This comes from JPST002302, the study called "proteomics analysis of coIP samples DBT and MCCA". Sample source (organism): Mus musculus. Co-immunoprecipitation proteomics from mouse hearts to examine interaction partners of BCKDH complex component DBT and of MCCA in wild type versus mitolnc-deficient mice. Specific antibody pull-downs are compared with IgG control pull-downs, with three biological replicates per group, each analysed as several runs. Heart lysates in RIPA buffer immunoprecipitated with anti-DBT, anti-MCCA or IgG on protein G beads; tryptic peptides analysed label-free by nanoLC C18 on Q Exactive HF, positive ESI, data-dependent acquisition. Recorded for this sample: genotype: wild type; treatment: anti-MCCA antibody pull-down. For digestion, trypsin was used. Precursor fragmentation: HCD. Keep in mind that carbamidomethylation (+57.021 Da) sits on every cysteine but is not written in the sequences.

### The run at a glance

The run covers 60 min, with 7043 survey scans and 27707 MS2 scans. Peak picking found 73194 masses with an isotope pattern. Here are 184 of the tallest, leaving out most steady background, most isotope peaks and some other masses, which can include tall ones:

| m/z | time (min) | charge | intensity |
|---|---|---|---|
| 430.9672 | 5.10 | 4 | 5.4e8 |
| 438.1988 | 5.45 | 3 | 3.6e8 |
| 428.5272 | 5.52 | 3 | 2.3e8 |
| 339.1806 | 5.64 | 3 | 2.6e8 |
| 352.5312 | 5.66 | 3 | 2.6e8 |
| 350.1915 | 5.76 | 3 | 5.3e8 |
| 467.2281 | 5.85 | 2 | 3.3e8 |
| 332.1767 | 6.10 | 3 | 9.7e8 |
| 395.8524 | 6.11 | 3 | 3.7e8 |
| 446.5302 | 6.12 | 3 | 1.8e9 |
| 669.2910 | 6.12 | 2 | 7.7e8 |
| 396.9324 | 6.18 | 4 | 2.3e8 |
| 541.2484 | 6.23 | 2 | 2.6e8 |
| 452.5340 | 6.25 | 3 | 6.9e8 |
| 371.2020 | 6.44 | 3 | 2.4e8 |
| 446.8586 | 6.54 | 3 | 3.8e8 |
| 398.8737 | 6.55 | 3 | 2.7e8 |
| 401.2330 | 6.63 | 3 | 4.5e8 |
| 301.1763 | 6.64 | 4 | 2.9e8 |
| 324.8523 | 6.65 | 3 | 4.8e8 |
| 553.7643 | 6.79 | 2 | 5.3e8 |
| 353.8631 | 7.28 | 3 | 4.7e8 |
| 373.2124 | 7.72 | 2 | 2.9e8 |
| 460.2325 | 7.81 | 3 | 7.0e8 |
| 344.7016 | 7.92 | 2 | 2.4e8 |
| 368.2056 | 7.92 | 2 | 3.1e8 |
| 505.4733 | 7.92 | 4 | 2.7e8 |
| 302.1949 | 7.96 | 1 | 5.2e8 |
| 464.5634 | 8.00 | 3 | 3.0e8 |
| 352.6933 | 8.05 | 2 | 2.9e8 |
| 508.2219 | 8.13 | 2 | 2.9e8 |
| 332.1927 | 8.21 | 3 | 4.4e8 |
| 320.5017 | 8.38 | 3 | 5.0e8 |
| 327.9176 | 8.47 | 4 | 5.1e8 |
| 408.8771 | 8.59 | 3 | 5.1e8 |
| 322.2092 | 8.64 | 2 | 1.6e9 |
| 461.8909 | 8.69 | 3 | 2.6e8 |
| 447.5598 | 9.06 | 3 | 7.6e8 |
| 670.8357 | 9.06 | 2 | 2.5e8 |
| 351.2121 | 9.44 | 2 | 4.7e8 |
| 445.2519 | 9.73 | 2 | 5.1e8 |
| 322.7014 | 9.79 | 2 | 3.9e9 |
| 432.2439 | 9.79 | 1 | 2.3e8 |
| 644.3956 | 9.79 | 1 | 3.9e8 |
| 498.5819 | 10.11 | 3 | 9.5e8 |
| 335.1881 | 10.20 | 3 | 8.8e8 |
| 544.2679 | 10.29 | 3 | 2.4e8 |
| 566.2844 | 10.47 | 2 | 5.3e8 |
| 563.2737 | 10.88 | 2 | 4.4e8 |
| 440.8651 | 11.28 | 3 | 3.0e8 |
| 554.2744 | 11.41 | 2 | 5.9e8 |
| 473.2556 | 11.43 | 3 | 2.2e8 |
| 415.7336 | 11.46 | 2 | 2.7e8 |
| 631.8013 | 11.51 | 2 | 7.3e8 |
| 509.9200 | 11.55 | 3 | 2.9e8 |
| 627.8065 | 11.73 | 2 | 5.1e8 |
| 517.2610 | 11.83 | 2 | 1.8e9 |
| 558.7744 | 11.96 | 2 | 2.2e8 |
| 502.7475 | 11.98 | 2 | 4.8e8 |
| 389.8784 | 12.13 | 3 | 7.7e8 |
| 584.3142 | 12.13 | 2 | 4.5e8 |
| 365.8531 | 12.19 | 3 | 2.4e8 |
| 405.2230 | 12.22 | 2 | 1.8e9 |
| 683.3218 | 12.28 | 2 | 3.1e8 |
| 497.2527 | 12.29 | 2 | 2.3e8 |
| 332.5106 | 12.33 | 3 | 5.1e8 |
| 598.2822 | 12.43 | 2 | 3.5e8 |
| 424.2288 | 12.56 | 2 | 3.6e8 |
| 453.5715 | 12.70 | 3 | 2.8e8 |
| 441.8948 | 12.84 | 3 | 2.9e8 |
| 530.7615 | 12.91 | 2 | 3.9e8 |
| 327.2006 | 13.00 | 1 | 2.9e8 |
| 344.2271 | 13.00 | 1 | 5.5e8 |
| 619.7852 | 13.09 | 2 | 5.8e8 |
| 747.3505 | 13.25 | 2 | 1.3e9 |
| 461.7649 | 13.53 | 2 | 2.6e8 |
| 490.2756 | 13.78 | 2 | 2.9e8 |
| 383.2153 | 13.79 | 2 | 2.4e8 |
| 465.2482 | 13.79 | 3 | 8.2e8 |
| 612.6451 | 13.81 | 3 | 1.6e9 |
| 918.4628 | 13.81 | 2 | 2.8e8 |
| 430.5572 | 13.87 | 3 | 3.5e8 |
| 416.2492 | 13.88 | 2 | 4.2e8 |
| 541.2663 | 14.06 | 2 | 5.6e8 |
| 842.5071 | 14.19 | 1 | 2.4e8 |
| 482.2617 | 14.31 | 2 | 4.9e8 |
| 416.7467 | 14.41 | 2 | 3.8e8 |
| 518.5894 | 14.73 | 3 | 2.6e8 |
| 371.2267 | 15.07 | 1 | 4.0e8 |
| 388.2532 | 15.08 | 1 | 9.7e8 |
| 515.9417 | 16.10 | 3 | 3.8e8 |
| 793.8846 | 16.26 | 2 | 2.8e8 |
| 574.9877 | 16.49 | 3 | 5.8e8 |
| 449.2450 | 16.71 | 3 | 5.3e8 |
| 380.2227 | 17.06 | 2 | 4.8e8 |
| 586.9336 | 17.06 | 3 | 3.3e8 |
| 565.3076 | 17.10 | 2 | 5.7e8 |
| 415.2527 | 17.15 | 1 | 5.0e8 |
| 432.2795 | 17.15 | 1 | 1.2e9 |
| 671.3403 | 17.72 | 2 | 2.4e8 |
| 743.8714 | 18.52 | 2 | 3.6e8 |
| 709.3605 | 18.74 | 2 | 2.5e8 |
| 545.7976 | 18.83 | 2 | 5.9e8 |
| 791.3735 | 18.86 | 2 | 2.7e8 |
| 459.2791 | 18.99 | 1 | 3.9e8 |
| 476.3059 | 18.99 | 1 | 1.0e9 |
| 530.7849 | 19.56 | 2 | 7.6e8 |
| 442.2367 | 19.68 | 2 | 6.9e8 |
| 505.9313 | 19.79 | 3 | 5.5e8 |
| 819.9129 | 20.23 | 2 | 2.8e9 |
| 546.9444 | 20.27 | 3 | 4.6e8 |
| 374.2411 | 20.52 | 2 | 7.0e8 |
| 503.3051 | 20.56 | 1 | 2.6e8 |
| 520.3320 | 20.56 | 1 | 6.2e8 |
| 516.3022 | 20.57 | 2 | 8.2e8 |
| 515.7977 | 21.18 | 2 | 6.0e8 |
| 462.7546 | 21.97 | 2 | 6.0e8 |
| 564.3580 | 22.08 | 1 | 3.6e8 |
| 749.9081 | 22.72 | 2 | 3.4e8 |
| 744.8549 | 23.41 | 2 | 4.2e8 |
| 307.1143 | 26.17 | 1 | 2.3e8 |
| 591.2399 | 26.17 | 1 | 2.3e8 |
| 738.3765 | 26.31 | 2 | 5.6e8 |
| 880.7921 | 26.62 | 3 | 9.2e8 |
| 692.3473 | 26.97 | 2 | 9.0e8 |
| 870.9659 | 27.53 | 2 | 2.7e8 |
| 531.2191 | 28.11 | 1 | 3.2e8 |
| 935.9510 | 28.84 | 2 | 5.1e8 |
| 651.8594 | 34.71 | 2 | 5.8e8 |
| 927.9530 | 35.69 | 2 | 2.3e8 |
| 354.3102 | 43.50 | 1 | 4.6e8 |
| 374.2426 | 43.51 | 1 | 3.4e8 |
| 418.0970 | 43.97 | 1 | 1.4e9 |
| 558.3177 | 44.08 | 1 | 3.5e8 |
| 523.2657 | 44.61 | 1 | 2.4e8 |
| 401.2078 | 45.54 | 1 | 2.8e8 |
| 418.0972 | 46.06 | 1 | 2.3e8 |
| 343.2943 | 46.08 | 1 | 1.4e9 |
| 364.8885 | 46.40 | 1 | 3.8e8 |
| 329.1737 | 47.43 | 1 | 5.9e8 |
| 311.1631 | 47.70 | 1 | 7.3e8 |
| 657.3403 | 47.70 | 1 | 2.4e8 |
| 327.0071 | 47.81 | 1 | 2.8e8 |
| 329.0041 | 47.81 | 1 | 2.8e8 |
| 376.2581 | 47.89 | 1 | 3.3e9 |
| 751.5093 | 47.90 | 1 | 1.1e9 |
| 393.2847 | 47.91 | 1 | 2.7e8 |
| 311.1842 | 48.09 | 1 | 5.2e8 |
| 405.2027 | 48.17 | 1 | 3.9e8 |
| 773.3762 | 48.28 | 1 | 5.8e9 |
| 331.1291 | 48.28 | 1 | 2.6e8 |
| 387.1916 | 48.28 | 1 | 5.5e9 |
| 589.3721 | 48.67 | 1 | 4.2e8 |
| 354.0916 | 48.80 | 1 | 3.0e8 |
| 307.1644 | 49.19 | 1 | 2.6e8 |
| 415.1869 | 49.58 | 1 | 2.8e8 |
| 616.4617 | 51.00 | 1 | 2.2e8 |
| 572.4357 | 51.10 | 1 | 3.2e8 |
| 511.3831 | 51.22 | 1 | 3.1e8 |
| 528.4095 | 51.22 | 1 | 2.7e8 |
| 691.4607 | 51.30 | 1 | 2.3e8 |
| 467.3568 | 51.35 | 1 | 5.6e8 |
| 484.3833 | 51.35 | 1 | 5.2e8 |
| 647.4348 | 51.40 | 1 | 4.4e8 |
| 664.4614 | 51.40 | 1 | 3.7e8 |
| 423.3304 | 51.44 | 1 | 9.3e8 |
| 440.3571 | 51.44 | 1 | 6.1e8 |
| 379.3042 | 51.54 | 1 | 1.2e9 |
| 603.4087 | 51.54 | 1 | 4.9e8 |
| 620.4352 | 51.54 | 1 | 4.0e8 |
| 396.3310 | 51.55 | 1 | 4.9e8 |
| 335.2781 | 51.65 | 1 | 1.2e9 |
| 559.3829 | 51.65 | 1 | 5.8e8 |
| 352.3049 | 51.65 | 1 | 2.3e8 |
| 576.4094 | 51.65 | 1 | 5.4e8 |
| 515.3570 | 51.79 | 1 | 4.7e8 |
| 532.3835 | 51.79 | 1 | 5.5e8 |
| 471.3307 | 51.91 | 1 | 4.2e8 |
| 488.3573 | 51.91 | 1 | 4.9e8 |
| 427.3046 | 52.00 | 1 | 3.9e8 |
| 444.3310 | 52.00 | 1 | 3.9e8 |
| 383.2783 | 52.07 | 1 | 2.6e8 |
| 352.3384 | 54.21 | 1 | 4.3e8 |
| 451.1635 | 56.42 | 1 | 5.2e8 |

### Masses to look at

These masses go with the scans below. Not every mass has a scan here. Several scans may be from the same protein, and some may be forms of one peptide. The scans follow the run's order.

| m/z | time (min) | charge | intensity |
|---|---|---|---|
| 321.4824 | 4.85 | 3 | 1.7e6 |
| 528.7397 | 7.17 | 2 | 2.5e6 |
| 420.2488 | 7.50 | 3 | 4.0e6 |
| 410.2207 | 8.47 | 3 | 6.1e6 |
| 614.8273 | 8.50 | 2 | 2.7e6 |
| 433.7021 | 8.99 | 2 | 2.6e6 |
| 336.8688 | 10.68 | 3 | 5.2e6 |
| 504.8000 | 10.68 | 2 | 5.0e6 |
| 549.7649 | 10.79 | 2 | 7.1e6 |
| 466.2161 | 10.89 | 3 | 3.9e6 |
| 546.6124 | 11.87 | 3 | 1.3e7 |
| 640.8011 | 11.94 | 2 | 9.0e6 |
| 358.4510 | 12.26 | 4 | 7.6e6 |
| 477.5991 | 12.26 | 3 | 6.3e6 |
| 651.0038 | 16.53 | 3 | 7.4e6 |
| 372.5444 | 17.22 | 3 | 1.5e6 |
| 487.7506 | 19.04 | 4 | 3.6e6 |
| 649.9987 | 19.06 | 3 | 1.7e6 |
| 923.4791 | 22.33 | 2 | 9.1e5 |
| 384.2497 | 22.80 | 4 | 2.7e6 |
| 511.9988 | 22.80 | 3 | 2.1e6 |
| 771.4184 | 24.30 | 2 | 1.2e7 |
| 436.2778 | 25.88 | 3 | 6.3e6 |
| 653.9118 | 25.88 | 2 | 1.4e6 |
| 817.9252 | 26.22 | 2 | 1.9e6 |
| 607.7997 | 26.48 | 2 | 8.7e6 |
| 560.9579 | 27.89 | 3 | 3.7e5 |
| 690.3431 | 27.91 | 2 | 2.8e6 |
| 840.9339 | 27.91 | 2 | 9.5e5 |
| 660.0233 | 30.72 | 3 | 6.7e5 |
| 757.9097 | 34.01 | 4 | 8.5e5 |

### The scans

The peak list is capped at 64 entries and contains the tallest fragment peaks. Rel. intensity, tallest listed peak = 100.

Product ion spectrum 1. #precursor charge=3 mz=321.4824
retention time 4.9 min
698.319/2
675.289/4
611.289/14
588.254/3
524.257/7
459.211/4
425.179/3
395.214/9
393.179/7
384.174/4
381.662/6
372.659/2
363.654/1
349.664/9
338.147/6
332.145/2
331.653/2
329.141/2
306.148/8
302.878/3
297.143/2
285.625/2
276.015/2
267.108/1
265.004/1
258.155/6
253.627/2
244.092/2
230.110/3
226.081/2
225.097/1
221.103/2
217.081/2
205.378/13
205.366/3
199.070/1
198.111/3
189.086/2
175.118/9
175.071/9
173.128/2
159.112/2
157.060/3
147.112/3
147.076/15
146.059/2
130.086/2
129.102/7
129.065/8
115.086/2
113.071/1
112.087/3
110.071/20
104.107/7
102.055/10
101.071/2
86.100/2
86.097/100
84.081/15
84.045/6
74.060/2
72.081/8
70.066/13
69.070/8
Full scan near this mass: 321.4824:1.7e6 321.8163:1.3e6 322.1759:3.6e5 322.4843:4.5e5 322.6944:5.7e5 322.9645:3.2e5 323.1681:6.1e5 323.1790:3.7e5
Annotated peaks:
86.097 immonium L/I
110.071 immonium H
147.076 int(SS-28)
611.289 y5-64
102.055 immonium E
395.214 y3-64
175.071 int(SS)
349.664 y6-64(2+)
175.118 y1
306.148 y5-64(2+)
524.257 y4-64
393.179 y7-64(2+)
338.147 y5(2+)
258.155 y2-64
84.045 immonium E-18
381.662 y6(2+)
459.211 y3
675.289 y5
230.110 y3(2+)
112.087 immonium R-17
157.060 int(SS-18)
425.179 y7(2+)
588.254 y4
198.111 y3-64(2+)
217.081 int(SE)
173.128 a2
329.141 y5-18(2+)
698.319 y6-64
372.659 y6-18(2+)
189.086 int(SE-28)
285.625 y4-18(2+)
199.070 int(SE-18)
267.108 int(EH)
Candidate: ISSSEHM(ox)R 99%

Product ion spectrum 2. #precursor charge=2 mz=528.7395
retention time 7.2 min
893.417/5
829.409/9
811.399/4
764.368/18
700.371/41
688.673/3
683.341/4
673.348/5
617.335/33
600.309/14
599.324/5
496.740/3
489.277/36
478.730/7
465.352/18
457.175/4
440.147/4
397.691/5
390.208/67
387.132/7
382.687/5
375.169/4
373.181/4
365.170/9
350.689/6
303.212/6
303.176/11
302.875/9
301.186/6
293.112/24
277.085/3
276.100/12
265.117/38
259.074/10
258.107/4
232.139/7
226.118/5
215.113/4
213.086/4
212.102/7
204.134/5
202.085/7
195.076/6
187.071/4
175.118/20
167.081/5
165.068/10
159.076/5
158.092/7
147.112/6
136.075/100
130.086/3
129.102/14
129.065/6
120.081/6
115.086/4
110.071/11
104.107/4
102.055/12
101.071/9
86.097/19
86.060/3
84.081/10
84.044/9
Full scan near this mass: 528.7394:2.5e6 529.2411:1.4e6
Annotated peaks:
136.075 immonium Y
390.208 y4
700.371 y7-64
265.117 a2
489.277 y5
617.335 y6
293.112 b2
175.118 y1
764.368 y7
600.309 y6-17
102.055 immonium E
276.100 int(M(ox)Q)
303.176 y3
259.074 int(EM(ox)-18)
829.409 y8-64
101.071 immonium Q
84.044 immonium E-18
232.139 y2
158.092 y1-17
129.065 int(AG)
350.689 y7-64(2+)
599.324 y6-18
159.076 int(SA)
893.417 y8
382.687 y7(2+)
375.169 int(M(ox)QV)
373.181 y4-17
440.147 b3
215.113 y2-17
277.085 int(EM(ox))
496.740 p-64(2+)
Candidate: YEM(ox)QVSAGR 99%

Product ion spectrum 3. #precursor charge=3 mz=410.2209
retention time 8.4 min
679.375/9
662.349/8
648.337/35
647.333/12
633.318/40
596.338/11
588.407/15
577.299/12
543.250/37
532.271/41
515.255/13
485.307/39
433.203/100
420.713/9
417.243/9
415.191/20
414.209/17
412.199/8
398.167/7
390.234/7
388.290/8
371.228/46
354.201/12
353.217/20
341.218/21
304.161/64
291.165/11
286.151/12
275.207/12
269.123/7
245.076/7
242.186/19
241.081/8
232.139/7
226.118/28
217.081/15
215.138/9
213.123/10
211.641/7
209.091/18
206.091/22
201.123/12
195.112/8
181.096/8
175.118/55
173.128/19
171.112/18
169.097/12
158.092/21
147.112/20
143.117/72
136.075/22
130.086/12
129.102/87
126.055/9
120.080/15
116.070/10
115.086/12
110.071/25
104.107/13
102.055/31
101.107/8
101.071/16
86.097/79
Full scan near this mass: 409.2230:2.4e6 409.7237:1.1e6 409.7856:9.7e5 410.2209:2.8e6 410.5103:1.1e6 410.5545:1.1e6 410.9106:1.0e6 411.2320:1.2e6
Annotated peaks:
433.203 y3
86.097 immonium L/I
304.161 y2
175.118 y1
371.228 b3
532.271 y4
633.318 y5
102.055 immonium E
226.118 int(PQ)
158.092 y1-17
353.217 b3-18
415.191 y3-18
173.128 int(TV-28)
242.186 b2
101.071 immonium Q
286.151 y2-18
201.123 int(TV)
354.201 b3-17
596.338 b5
679.375 b6-18
420.713 y7-18(2+)
101.107 a1
Candidate: KLEPQTVEER 99%

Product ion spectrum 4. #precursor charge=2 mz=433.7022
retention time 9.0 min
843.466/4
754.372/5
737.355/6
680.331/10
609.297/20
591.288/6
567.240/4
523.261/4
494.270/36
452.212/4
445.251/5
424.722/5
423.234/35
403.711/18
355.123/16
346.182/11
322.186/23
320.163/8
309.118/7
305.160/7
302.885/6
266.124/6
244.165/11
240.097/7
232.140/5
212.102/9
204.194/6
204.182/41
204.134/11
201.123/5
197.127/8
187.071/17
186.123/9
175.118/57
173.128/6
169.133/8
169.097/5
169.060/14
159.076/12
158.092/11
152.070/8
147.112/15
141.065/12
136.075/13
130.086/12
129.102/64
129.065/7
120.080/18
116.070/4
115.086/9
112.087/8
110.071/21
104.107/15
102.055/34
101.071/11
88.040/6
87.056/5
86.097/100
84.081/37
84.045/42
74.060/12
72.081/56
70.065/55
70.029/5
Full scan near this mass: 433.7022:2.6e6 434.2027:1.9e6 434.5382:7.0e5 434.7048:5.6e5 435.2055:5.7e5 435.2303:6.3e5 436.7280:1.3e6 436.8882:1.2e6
Annotated peaks:
175.118 y1
84.045 immonium E-18
494.270 y4
423.234 y3
102.055 a1
322.186 y2
609.297 y5
120.080 immonium F
187.071 b2
355.123 b4-18
169.060 b2-18
159.076 a2
74.060 immonium T
158.092 y1-17
680.331 y6
112.087 immonium R-17
305.160 y2-17
240.097 b3-18
88.040 immonium D
591.288 y5-18
737.355 y7
Candidate: EGADATFR 99%

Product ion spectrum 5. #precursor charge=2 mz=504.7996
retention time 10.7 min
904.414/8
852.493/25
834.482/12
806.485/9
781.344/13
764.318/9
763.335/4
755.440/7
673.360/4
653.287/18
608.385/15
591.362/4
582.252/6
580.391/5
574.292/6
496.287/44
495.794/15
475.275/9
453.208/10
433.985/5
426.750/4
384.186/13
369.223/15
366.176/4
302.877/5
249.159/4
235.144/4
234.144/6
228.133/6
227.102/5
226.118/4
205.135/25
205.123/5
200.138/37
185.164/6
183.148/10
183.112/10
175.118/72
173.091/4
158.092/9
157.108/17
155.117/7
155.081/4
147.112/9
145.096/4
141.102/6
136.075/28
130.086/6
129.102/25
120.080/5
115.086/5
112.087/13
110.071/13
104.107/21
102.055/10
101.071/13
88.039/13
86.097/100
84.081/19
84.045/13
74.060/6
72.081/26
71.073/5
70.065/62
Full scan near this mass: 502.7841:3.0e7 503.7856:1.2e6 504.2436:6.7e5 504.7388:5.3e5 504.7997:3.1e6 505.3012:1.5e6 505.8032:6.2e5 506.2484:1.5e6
Annotated peaks:
86.097 immonium L/I
175.118 y1
70.065 immonium P
496.287 p-17(2+)
852.493 y8
157.108 y1-18
495.794 p-18(2+)
608.385 b6
112.087 immonium R-17
384.186 y3-17
84.045 immonium E-18
834.482 b8
102.055 immonium E
158.092 y1-17
806.485 a8
755.440 y7
580.391 a6
227.102 int(PE)
155.081 int(PG)
591.362 b6-17
426.750 y8(2+)
Candidate: RPGLLAPER 99%
Probably co-isolated: NLQAEYDR [z=2] - b2 228.133, y3 453.208, y4 582.252, y5 653.287, y6 781.344

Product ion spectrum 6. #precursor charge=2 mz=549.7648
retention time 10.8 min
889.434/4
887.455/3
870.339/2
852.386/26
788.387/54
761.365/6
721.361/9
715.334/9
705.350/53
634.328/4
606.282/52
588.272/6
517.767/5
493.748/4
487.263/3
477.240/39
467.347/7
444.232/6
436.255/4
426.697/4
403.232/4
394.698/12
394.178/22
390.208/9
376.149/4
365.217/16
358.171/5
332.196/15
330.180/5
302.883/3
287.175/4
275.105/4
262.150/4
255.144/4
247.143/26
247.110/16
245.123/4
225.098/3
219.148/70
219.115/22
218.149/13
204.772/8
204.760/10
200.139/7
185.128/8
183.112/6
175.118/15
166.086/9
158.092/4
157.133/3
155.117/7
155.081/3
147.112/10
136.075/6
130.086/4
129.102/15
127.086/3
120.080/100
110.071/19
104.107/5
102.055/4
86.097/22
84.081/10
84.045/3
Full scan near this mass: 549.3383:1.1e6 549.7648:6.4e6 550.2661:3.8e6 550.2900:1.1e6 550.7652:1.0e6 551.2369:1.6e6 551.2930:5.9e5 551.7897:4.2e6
Annotated peaks:
120.080 immonium F
219.148 a2
788.387 y8-64
705.350 y7
606.282 y6
477.240 y5
247.143 b2
852.386 y8
394.178 b3
219.115 int(VM(ox)-28)
247.110 int(VM(ox))
175.118 y1
394.698 y8-64(2+)
390.208 y4
588.272 y6-18
517.767 p-64(2+)
330.180 b3-64
376.149 int(M(ox)VE)
102.055 immonium E
158.092 y1-17
262.150 y2
245.123 y2-17
426.697 y8(2+)
84.045 immonium E-18
887.455 y9-64
Candidate: FVM(ox)VESGASR 99%

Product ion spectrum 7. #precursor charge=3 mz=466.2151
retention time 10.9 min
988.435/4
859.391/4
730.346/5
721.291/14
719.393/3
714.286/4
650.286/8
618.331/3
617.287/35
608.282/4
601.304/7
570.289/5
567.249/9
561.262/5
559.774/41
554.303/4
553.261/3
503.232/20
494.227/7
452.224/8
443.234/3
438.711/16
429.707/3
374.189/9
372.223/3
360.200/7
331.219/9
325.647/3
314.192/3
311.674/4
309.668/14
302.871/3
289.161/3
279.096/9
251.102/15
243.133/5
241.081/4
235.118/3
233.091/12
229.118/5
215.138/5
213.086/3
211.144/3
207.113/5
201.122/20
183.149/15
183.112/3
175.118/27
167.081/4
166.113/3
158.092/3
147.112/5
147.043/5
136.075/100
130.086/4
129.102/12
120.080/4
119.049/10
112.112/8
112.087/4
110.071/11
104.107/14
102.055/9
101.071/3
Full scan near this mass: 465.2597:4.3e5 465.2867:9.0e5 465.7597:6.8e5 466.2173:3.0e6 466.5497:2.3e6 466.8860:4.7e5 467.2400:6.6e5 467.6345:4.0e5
Annotated peaks:
136.075 immonium Y
559.774 y9(2+)
617.287 y10(2+)
175.118 y1
201.122 int(DI-28)
503.232 y8(2+)
438.711 y7(2+)
251.102 a2
309.668 y5(2+)
331.219 y2
279.096 b2
102.055 immonium E
374.189 y6(2+)
601.304 y5-17
494.227 y8-18(2+)
243.133 int(IE)
730.346 y6-17
229.118 int(DI)
215.138 int(IE-28)
988.435 y8-17
112.087 immonium R-17
859.391 y7-17
608.282 y10-18(2+)
443.234 y3-17
429.707 y7-18(2+)
166.113 y2(2+)
158.092 y1-17
618.331 y5
314.192 y2-17
Candidate: YDIEEEGTERR 99%

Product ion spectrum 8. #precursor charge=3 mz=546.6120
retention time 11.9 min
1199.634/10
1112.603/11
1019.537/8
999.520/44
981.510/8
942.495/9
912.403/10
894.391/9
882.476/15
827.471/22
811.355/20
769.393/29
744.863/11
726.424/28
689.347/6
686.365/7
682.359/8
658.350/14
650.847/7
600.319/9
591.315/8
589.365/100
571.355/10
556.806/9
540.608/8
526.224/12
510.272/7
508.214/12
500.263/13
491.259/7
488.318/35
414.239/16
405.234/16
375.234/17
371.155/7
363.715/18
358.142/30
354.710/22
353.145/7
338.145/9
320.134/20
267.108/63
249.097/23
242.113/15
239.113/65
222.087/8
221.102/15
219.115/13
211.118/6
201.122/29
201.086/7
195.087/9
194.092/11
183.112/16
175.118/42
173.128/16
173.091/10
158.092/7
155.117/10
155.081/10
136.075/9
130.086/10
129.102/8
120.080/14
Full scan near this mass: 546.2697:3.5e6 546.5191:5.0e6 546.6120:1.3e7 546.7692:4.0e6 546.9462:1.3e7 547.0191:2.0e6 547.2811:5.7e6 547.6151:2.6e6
Annotated peaks:
589.365 y5
239.113 a2
267.108 b2
999.520 y9
175.118 y1
488.318 y4
201.122 int(SL)
726.424 y6
249.097 b2-18
354.710 y6-18(2+)
827.471 y7
320.134 b3-18
811.355 b8
363.715 y6(2+)
375.234 y3
173.128 int(SL-28)
183.112 int(SL-18)
414.239 y7(2+)
405.234 y7-18(2+)
500.263 y9(2+)
526.224 b5
508.214 b5-18
1112.603 y10
173.091 int(AT)
912.403 b9
155.081 int(AT-18)
1199.634 y11
571.355 y5-18
894.391 b9-18
556.806 y10(2+)
600.319 y11(2+)
942.495 y8
338.145 b3
540.608 p-18(3+)
981.510 y9-18
591.315 y11-18(2+)
491.259 y9-18(2+)
686.365 y13(2+)
201.086 int(EA)
158.092 y1-17
650.847 y12(2+)
Candidate: HEATSLGDTHTLTVR 99%
Probably co-isolated: EVM(ox)VTTQEQTHISHEQIR [z=4] - y5 682.359, y6 769.393, y7 882.476, y8 1019.537

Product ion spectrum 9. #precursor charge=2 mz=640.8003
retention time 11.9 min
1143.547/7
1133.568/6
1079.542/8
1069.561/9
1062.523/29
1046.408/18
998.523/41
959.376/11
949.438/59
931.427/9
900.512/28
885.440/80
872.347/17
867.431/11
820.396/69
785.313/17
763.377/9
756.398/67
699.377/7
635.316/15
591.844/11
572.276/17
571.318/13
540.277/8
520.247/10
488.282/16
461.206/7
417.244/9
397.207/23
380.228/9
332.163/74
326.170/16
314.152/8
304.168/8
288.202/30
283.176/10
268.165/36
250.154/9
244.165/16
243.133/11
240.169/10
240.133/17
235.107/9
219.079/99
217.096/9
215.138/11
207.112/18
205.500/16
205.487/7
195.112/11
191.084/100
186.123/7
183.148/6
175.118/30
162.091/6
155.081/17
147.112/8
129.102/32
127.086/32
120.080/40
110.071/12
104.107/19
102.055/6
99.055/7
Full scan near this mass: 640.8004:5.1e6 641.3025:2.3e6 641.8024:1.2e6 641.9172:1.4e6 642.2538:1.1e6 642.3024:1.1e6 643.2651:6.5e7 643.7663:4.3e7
Annotated peaks:
191.084 a2
219.079 b2
885.440 y8-64
332.163 b3
820.396 y7
756.398 y7-64
949.438 y8
998.523 y9-64
268.165 b3-64
288.202 y2
175.118 y1
1062.523 y9
397.207 b4-64
155.081 b2-64
488.282 y4
635.316 y5
571.318 y5-64
243.133 int(LE)
215.138 int(LE-28)
931.427 y8-18
763.377 y6
1069.561 y10-64
417.244 y3
304.168 a3
314.152 b3-18
461.206 b4
699.377 y6-64
102.055 immonium E
1133.568 y10
Candidate: M(ox)ALEGQM(ox)AELR 99%

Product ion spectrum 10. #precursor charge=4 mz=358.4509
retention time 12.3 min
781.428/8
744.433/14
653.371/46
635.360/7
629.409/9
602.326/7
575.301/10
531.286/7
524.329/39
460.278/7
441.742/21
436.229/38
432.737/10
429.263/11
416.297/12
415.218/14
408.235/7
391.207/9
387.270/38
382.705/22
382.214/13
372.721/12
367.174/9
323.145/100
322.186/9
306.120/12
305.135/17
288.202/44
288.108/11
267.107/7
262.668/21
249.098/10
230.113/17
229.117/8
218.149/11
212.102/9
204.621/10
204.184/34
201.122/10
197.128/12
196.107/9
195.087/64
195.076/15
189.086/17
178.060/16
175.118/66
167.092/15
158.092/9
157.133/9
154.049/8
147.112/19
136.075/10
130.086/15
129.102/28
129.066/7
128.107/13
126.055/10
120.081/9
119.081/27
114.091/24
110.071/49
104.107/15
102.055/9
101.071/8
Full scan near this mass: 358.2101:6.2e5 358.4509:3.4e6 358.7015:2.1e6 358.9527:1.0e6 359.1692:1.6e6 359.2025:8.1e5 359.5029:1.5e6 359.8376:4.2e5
Annotated peaks:
323.145 b3
175.118 y1
195.087 b2
110.071 immonium H
653.371 y5
288.202 y2
524.329 y4
387.270 y3
436.229 b4
382.705 y6-17(2+)
441.742 y7(2+)
262.668 y4(2+)
230.113 int(TQ)
305.135 b3-18
167.092 a2
382.214 y6-18(2+)
306.120 b3-17
249.098 int(EH-18)
432.737 y7-18(2+)
212.102 int(TQ-18)
102.055 immonium E
158.092 y1-17
101.071 immonium Q
781.428 y6
267.107 int(EH)
408.235 a4
635.360 y5-18
Candidate: GHQLLTQEHVLR 99%

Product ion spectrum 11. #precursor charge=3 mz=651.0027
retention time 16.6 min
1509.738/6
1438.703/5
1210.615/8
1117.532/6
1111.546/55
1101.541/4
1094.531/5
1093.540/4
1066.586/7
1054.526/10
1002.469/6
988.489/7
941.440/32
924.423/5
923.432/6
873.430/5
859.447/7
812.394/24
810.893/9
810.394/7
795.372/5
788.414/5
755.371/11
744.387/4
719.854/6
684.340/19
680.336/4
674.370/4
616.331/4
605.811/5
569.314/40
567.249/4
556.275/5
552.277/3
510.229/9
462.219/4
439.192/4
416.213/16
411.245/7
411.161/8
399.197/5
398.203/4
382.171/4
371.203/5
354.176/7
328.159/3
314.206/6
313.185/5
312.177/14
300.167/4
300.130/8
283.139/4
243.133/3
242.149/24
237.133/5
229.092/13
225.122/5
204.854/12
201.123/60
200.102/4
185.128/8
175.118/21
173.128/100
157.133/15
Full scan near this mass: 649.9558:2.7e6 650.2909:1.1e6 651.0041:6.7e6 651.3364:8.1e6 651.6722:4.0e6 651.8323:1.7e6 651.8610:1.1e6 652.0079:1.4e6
Annotated peaks:
173.128 a2
201.123 b2
1111.546 y10
569.314 y5
941.440 y8
812.394 y7
242.149 int(LQ)
175.118 y1
684.340 y6
312.177 y2
229.092 int(GGN)
755.371 y15(2+)
1054.526 y9
810.893 y16-17(2+)
1210.615 y11
300.130 int(AGGN)
411.245 y3
810.394 y16-18(2+)
314.206 b3
1509.738 y15
923.432 y8-18
719.854 y14(2+)
795.372 y7-17
225.122 int(LE-18)
605.811 y11(2+)
1438.703 y14
556.275 y10(2+)
313.185 int(LQA)
237.133 int(VH)
924.423 y8-17
1093.540 y10-18
462.219 y8-18(2+)
200.102 int(QA)
243.133 int(LE)
328.159 int(GGNV)
Candidate: TVLQAGGNVGLEQDGTVHR 99%

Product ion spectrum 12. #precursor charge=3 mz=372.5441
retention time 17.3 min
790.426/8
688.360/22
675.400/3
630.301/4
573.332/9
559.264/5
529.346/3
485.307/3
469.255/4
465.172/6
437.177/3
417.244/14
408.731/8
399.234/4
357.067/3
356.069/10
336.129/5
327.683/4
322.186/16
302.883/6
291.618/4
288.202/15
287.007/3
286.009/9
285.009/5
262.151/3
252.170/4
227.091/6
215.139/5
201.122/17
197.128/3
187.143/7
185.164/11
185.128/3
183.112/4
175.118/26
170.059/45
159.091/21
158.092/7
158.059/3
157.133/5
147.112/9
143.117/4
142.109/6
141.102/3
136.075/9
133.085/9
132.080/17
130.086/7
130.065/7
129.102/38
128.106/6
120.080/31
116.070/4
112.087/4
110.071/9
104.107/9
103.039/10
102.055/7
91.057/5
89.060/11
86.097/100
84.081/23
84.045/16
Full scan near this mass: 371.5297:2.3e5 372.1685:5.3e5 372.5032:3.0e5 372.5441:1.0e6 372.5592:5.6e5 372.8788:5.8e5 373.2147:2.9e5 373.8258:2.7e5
Annotated peaks:
86.097 immonium L/I
175.118 y1
84.081 immonium K-17
688.360 y6
159.091 immonium W
84.045 immonium E-18
288.202 y2
417.244 y3
573.332 y5
408.731 y7(2+)
102.055 immonium E
158.092 y1-17
399.234 y3-18
112.087 immonium R-17
Candidate: WLKDGVELR 50%; else WLKDGVEIR 50%

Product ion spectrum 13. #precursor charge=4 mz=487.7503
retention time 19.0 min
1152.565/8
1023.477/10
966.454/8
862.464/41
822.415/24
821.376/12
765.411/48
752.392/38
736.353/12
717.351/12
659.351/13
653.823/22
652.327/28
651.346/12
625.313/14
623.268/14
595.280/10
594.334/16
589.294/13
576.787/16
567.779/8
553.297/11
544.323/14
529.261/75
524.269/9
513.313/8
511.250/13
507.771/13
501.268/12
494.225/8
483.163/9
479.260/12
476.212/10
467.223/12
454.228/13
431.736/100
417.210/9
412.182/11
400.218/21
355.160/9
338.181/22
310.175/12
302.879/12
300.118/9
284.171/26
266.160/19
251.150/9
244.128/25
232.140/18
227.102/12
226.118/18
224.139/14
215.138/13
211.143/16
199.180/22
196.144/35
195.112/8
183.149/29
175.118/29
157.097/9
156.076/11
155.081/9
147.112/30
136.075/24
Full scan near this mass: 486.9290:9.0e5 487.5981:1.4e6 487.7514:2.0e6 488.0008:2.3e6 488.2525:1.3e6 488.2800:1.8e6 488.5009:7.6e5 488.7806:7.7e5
Annotated peaks:
529.261 b5
147.112 y1
284.171 y2
244.128 b2
822.415 y6
136.075 immonium Y
653.823 y11(2+)
400.218 b4
266.160 y2-18
226.118 b2-18
576.787 y9(2+)
544.323 y4
625.313 y10(2+)
659.351 y5
511.250 b5-18
501.268 a5
227.102 b2-17
417.210 y10(3+)
300.118 int(PSD)
524.269 y8-18(2+)
494.225 int(SDKY)
1152.565 y9
567.779 y9-18(2+)
Candidate: KDGVELGPSDKYDFLHK 99%

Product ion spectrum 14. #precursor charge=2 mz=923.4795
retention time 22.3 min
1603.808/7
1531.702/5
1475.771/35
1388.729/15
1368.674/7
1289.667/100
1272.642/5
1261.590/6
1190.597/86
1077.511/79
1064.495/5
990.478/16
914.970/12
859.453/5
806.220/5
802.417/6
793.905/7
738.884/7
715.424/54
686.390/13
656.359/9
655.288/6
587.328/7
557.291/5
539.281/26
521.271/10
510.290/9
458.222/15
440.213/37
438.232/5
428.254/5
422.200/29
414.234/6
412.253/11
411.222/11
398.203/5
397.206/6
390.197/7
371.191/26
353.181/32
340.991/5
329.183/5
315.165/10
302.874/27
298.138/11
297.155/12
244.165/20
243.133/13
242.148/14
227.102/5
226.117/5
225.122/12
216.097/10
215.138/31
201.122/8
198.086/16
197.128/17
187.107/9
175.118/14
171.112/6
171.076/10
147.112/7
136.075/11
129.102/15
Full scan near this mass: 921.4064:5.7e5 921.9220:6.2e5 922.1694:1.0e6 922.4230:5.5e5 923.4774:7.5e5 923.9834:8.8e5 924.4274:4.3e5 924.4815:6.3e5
Annotated peaks:
1289.667 y11
1190.597 y10
1077.511 y9
715.424 y6
440.213 b4-18
1475.771 y13
353.181 b3-18
215.138 a2
539.281 b5-18
371.191 b3
244.165 y2
198.086 int(QS-18)
990.478 y8
129.102 y1-18
1388.729 y12
458.222 b4
242.148 int(LQ)
243.133 b2
914.970 p-17(2+)
225.122 b2-18
297.155 int(QSV-18)
412.253 y4
216.097 int(QS)
315.165 int(QSV)
187.107 int(SV)
656.359 b6
201.122 int(LS)
147.112 y1
793.905 y14-17(2+)
1603.808 y14
802.417 y14(2+)
414.234 int(QSVV)
1272.642 y11-17
329.183 int(LQS)
557.291 b5
Candidate: ELQSVVLSCDFRPAPK 99%

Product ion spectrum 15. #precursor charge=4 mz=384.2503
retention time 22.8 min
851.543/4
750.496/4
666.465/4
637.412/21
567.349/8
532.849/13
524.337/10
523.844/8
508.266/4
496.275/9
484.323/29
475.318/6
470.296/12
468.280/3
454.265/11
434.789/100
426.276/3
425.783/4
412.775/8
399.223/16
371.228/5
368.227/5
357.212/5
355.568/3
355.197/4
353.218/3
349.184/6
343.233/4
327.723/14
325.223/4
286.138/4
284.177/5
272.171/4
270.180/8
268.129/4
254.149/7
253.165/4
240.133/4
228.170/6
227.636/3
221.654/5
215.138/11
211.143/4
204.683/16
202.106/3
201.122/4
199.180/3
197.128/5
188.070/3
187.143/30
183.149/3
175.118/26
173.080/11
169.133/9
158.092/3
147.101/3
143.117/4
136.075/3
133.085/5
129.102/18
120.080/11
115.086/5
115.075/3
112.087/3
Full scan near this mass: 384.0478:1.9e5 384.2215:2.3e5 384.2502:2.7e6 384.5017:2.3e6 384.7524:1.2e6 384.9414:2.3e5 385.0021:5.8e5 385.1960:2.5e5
Annotated peaks:
434.789 y7(2+)
187.143 int(TL-28)
484.323 y8(2+)
175.118 y1
637.412 y5-17
327.723 y5(2+)
532.849 y9(2+)
470.296 b4
215.138 int(TL)
169.133 int(PV-28)
567.349 b5
523.844 y9-18(2+)
228.170 b2
475.318 y8-18(2+)
197.128 int(PV)
357.212 b3
284.177 b5(2+)
371.228 int(KEL)
368.227 y3-17
201.122 int(VT)
851.543 y7-17
211.143 b2-17
425.783 y7-18(2+)
750.496 y6-17
112.087 immonium R-17
426.276 y7-17(2+)
468.280 int(KELP)
158.092 y1-17
355.568 y9(3+)
353.218 int(KEL-18)
Candidate: VKELPVTLLRPLR 99%

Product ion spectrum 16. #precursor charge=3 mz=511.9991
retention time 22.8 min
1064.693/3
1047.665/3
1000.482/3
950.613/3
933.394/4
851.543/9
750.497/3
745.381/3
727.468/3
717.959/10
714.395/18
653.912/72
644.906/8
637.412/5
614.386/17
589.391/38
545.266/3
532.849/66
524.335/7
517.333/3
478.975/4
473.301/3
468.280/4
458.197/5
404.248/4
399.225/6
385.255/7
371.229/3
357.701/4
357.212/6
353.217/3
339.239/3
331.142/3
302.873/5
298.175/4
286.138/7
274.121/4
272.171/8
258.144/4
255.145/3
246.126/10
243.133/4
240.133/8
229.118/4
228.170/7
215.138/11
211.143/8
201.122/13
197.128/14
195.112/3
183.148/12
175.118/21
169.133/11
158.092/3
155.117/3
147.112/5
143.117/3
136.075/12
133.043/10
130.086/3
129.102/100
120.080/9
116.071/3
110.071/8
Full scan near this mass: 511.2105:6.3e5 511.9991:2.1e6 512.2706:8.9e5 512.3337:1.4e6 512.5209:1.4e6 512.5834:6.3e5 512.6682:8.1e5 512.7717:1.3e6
The same neutral mass as scan 15, in a different charge state and at about the same time. The peaks in common include that scan's b2, b3, y1 and y9(2+).
Annotated peaks:
653.912 y11(2+)
532.849 y9(2+)
589.391 y10(2+)
175.118 y1
197.128 int(PV)
201.122 int(VT)
215.138 int(TL)
169.133 int(PV-28)
717.959 y12(2+)
851.543 y7-17
644.906 y11-18(2+)
240.133 int(KE-18)
211.143 b2-17
385.255 y3
228.170 b2
357.212 b3
637.412 y5-17
258.144 int(KE)
298.175 int(PVT)
478.975 y12(3+)
468.280 int(KELP)
243.133 int(EL)
1047.665 y9-17
1064.693 y9
158.092 y1-17
950.613 y8-17
371.229 int(KEL)
353.217 int(KEL-18)
750.497 y6-17
Candidate: VKELPVTLLRPLR 98%

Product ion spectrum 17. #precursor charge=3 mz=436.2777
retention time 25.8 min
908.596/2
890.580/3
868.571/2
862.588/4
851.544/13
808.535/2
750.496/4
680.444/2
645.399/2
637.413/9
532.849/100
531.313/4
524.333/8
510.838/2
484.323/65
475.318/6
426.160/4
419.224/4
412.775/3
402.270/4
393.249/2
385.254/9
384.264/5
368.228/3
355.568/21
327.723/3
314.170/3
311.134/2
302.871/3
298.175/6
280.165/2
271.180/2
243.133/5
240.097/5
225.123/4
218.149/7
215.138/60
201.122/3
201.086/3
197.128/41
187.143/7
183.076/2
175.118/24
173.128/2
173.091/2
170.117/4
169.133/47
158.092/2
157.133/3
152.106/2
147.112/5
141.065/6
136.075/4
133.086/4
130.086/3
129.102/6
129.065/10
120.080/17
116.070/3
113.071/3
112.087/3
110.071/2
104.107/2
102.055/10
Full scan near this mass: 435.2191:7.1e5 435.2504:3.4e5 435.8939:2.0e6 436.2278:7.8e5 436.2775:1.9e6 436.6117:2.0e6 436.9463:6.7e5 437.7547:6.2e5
Relative to scan 15, the neutral mass is about 227.16 Da lighter. Recurring here: scan 15's y1, y5(2+), y8(2+), y9(2+) and y9(3+). Moved by the same mass: scan 15's b4 to 243.133 (b2 here).
Annotated peaks:
532.849 y9(2+)
484.323 y8(2+)
215.138 a2
169.133 int(PV-28)
197.128 int(PV)
175.118 y1
355.568 y9(3+)
851.544 y7-17
102.055 a1
385.254 y3
637.413 y5-17
524.333 y4-17
298.175 int(PVT)
475.318 y8-18(2+)
384.264 y6(2+)
243.133 b2
750.496 y6-17
225.123 b2-18
201.122 int(VT)
112.087 immonium R-17
327.723 y5(2+)
368.228 y3-17
158.092 y1-17
271.180 y4(2+)
680.444 int(PVTLLR)
868.571 y7
280.165 int(PVT-18)
173.128 int(VT-28)
Candidate: ELPVTLLRPLR 99%

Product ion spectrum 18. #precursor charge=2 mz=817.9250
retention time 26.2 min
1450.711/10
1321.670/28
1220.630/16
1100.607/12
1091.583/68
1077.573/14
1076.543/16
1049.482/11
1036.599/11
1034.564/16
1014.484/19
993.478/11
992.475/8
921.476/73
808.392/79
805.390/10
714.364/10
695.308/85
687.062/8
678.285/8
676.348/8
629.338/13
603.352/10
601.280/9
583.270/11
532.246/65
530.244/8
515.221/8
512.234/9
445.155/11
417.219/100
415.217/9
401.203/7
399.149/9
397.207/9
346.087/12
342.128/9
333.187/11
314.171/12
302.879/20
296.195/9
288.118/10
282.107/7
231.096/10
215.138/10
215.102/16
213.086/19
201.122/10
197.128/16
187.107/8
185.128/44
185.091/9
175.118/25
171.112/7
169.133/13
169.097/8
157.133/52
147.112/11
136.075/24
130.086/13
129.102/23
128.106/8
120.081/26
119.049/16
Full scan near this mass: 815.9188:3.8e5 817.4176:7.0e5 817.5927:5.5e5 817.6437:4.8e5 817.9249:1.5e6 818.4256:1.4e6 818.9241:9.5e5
Annotated peaks:
417.219 y4
695.308 y6
808.392 y7
921.476 y8
1091.583 y10
532.246 y5
157.133 a2
185.128 b2
1321.670 y12
175.118 y1
136.075 immonium Y
213.086 int(ET-18)
1034.564 y9
1220.630 y11
314.171 b3
583.270 b6-18
1450.711 y13
231.096 int(ET)
288.118 int(TEG)
714.364 b7
397.207 b4-18
601.280 b6
415.217 b4
678.285 y6-17
515.221 y5-17
401.203 int(TEGL)
171.112 int(GL)
Candidate: ALETEGLLLYN(deam)GNAR 98%

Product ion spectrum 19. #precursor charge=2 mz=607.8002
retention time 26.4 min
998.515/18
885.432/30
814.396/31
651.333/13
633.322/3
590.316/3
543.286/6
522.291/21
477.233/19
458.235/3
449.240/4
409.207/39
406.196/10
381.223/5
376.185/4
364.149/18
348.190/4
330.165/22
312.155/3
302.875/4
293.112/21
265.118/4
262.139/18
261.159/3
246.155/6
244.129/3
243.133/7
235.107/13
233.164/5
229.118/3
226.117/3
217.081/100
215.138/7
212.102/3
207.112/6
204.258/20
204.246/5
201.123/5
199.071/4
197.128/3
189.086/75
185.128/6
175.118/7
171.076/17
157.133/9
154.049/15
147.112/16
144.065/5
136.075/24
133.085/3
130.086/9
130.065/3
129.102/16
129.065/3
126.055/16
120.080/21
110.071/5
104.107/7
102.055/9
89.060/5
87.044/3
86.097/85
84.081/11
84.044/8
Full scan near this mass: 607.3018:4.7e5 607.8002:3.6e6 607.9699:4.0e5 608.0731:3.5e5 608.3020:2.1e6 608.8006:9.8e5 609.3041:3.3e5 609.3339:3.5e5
Annotated peaks:
217.081 b2
86.097 immonium L/I
189.086 a2
409.207 y3
814.396 y6
885.432 y7
136.075 immonium Y
330.165 b3
120.080 immonium F
293.112 int(YE)
522.291 y4
477.233 int(ELAY)
262.139 y2
998.515 y8
364.149 int(AYE)
147.112 y1
129.102 y1-18
235.107 int(AY)
651.333 y5
84.081 immonium K-17
406.196 int(YEI)
157.133 int(LA-28)
130.086 y1-17
102.055 immonium E
84.044 immonium E-18
215.138 int(EL-28)
243.133 int(EL)
207.112 int(AY-28)
185.128 int(LA)
233.164 int(IF-28)
265.118 int(YE-28)
376.185 int(IFD)
199.071 b2-18
348.190 int(LAY)
261.159 int(IF)
633.322 y5-18
312.155 b3-18
244.129 y2-18
Candidate: SELAYEIFDK 99%

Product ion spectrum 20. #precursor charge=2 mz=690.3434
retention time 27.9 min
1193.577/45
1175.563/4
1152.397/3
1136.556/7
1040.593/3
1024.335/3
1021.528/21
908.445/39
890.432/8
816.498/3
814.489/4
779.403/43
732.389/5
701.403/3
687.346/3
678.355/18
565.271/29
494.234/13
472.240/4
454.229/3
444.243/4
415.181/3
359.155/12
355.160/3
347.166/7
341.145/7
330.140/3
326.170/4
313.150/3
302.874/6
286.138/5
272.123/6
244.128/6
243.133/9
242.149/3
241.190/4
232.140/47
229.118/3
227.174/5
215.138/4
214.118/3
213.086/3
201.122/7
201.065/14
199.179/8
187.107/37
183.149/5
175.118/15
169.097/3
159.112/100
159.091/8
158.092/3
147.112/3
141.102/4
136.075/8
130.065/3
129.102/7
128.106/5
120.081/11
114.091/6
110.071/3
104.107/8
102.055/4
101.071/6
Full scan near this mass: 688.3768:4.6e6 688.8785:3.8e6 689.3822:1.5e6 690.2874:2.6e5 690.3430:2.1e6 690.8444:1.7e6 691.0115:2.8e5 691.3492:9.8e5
Annotated peaks:
159.112 a2
232.140 y2
1193.577 y11
779.403 y7
908.445 y8
187.107 b2
565.271 y5
1021.528 y9
678.355 y6
175.118 y1
494.234 y4
359.155 b4
120.081 immonium F
243.133 int(LE)
890.432 y8-18
1136.556 y10
341.145 b4-18
347.166 y3
201.122 int(DL-28)
272.123 int(VGD)
244.128 b3
286.138 int(GDL)
1175.563 y11-18
215.138 int(TL)
444.243 a5
472.240 b5
102.055 immonium E
158.092 y1-17
415.181 int(GDLE)
454.229 b5-18
229.118 int(DL)
330.140 y3-17
169.097 b2-18
Candidate: SVGDLETLAFDGR 99%

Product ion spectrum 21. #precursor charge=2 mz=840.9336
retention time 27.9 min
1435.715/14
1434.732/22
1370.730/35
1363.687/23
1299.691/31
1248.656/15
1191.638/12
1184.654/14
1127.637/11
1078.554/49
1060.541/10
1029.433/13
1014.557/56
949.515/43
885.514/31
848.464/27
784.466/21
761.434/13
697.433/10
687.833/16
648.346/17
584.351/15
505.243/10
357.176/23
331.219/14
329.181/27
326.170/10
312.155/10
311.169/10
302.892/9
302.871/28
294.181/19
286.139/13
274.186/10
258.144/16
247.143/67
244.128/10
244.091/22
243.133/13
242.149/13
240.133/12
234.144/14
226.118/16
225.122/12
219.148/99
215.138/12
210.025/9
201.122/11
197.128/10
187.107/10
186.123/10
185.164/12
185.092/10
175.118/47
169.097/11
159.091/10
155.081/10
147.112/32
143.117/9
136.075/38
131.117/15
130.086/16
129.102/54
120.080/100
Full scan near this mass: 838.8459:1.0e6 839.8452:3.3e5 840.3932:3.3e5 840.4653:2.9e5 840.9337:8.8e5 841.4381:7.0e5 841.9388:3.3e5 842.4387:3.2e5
Annotated peaks:
120.080 immonium F
219.148 a2
247.143 b2
1014.557 y9-64
1078.554 y9
175.118 y1
949.515 y8
1370.730 y13-64
885.514 y8-64
1299.691 y12-64
848.464 y7
329.181 int(SIQ)
357.176 int(AN(deam)GI)
1363.687 y12
1434.732 y13
244.091 int(AN(deam)G)
784.466 y7-64
648.346 y5
584.351 y5-64
1248.656 y11
1184.654 y11-64
286.139 int(VAN(deam))
761.434 y6
1191.638 y10
1127.637 y10-64
274.186 y2
311.169 int(SIQ-18)
697.433 y6-64
1060.541 y9-18
Candidate: FVAN(deam)GIETSIQM(ox)VVR 90%

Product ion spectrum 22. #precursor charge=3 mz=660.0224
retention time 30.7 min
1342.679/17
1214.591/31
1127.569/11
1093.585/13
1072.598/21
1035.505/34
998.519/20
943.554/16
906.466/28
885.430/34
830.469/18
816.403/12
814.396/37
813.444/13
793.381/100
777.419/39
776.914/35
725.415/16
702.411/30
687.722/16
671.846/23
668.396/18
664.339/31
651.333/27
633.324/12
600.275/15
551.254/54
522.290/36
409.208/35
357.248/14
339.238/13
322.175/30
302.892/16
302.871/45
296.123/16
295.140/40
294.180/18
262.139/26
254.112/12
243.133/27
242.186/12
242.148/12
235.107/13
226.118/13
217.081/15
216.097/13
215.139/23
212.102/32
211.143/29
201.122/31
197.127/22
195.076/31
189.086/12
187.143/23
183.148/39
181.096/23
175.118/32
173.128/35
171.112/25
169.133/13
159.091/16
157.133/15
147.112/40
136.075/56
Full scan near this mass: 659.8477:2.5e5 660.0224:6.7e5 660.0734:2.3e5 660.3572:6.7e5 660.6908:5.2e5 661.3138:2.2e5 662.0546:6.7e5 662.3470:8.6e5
Against scan 19, this peptide measures about 763.46 Da heavier. Recurring here: that scan's y1, y2, y3, y4, y5, y6, y7 and y8.
Annotated peaks:
136.075 immonium Y
295.140 b3-18
147.112 y1
777.419 y13(2+) isotope
814.396 y6
522.290 y4
776.914 y13(2+)
409.208 y3
885.430 y7
212.102 b2
1214.591 y10
195.076 b2-17
651.333 y5
262.139 y2
671.846 y11(2+)
998.519 y8
668.396 int(PLKSEL)
1342.679 y11
296.123 b3-17
339.238 int(PLK)
633.324 y5-18
1127.569 y9
Candidate: NPTIPLKSELAYEIFDK 99%

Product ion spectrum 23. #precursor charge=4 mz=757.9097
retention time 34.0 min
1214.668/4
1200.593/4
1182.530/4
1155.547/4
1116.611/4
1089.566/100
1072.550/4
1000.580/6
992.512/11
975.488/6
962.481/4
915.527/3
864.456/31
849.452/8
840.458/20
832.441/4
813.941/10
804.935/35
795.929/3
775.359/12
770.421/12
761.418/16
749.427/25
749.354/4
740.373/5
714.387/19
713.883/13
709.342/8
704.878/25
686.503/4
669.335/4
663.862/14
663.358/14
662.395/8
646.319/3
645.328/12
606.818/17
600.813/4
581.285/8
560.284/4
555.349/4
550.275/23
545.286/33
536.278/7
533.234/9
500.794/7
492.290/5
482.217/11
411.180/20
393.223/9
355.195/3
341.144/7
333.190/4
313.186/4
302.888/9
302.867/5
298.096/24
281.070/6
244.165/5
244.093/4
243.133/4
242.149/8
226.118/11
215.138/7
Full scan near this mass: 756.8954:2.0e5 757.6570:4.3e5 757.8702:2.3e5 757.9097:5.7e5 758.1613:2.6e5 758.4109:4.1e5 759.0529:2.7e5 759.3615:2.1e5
Annotated peaks:
1089.566 y10
804.935 b15-18(2+)
545.286 y10(2+)
864.456 y8
704.878 b13-18(2+)
749.427 y7
298.096 b2
550.275 b10(2+)
411.180 b3
840.458 b16-18(2+)
714.387 b13(2+) isotope
606.818 b11(2+)
761.418 b14-18(2+)
663.862 b12(2+) isotope
663.358 b12(2+)
713.883 b13(2+)
770.421 b14(2+)
482.217 b4
992.512 y9
226.118 int(QP)
813.941 b15(2+)
393.223 y3
849.452 b16(2+)
662.395 y6
709.342 b6
581.285 b5
242.149 int(LQ)
341.144 int(PQD)
536.278 y10-18(2+)
215.138 int(LT)
975.488 y9-17
492.290 y4
1200.593 y11-17
962.481 b9
244.093 int(QD)
313.186 int(ALQ)
Candidate: CHLAVQGPVHILTLSALQPQDSGLVAFR isolated at M+1 98%

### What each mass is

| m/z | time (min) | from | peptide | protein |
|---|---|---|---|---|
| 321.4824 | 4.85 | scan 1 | ISSSEHM(ox)R | Myom2 |
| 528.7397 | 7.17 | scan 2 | YEM(ox)QVSAGR | Obscn |
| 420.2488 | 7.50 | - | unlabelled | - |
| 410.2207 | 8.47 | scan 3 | KLEPQTVEER | Obscn |
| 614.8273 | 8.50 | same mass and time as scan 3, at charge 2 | KLEPQTVEER | Obscn |
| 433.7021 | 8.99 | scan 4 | EGADATFR | Obscn |
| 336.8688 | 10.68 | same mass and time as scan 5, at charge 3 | RPGLLAPER | Obscn |
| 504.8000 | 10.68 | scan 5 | RPGLLAPER | Obscn |
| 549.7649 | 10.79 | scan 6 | FVM(ox)VESGASR | Obscn |
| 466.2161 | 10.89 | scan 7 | YDIEEEGTERR | Obscn |
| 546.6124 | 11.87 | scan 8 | HEATSLGDTHTLTVR | Obscn |
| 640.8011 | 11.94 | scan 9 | M(ox)ALEGQM(ox)AELR | Obscn |
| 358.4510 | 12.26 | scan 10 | GHQLLTQEHVLR | Agrn |
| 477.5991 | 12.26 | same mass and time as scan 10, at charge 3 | GHQLLTQEHVLR | Agrn |
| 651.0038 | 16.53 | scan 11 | TVLQAGGNVGLEQDGTVHR | Obscn |
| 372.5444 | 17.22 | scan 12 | WLKDGVELR (I or L uncertain) | Obscn |
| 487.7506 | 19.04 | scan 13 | KDGVELGPSDKYDFLHK | Obscn |
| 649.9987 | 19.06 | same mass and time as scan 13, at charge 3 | KDGVELGPSDKYDFLHK | Obscn |
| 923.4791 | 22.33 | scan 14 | ELQSVVLSCDFRPAPK | Obscn |
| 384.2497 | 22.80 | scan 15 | VKELPVTLLRPLR | Obscn |
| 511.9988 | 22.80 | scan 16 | VKELPVTLLRPLR | Obscn |
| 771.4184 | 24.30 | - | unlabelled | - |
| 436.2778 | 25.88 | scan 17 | ELPVTLLRPLR | Obscn |
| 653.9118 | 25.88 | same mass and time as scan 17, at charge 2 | ELPVTLLRPLR | Obscn |
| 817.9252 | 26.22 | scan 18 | ALETEGLLLYN(deam)GNAR | Agrn |
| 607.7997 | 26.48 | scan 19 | SELAYEIFDK | Myom2 |
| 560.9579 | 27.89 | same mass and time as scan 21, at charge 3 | FVAN(deam)GIETSIQM(ox)VVR | Obscn |
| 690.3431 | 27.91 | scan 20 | SVGDLETLAFDGR | Agrn |
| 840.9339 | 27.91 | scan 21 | FVAN(deam)GIETSIQM(ox)VVR | Obscn |
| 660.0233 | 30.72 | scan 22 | NPTIPLKSELAYEIFDK | Myom2 |
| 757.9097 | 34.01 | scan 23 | CHLAVQGPVHILTLSALQPQDSGLVAFR isolated at M+1 | Obscn |

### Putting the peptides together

- Scans 1, 19 and 22: 3 peptides of Myomesin 2 (Myom2, Q14BI5). These scans cover residues 1013-1029 and 1271-1278 of its 1463 residues.
- Scans 2, 3, 4, 6, 7, 8, 9, 11, 12, 13, 14, 15, 16, 17, 21 and 23: 15 peptides of Obscurin (Obscn, A2AAJ9). These scans cover residues 122-129, 376-386, 682-696, 750-758, 2185-2193, 2198-2212, 2377-2386, 2426-2435, 2555-2582, 2717-2729, 2849-2867, 2914-2929, 2948-2958 and 3113-3129 of its 8886 residues.
- Scans 10, 18 and 20: 3 peptides of Agrin (Agrn, A2ASQ1). These scans cover residues 1284-1298, 1681-1692 and 1746-1758 of its 1950 residues.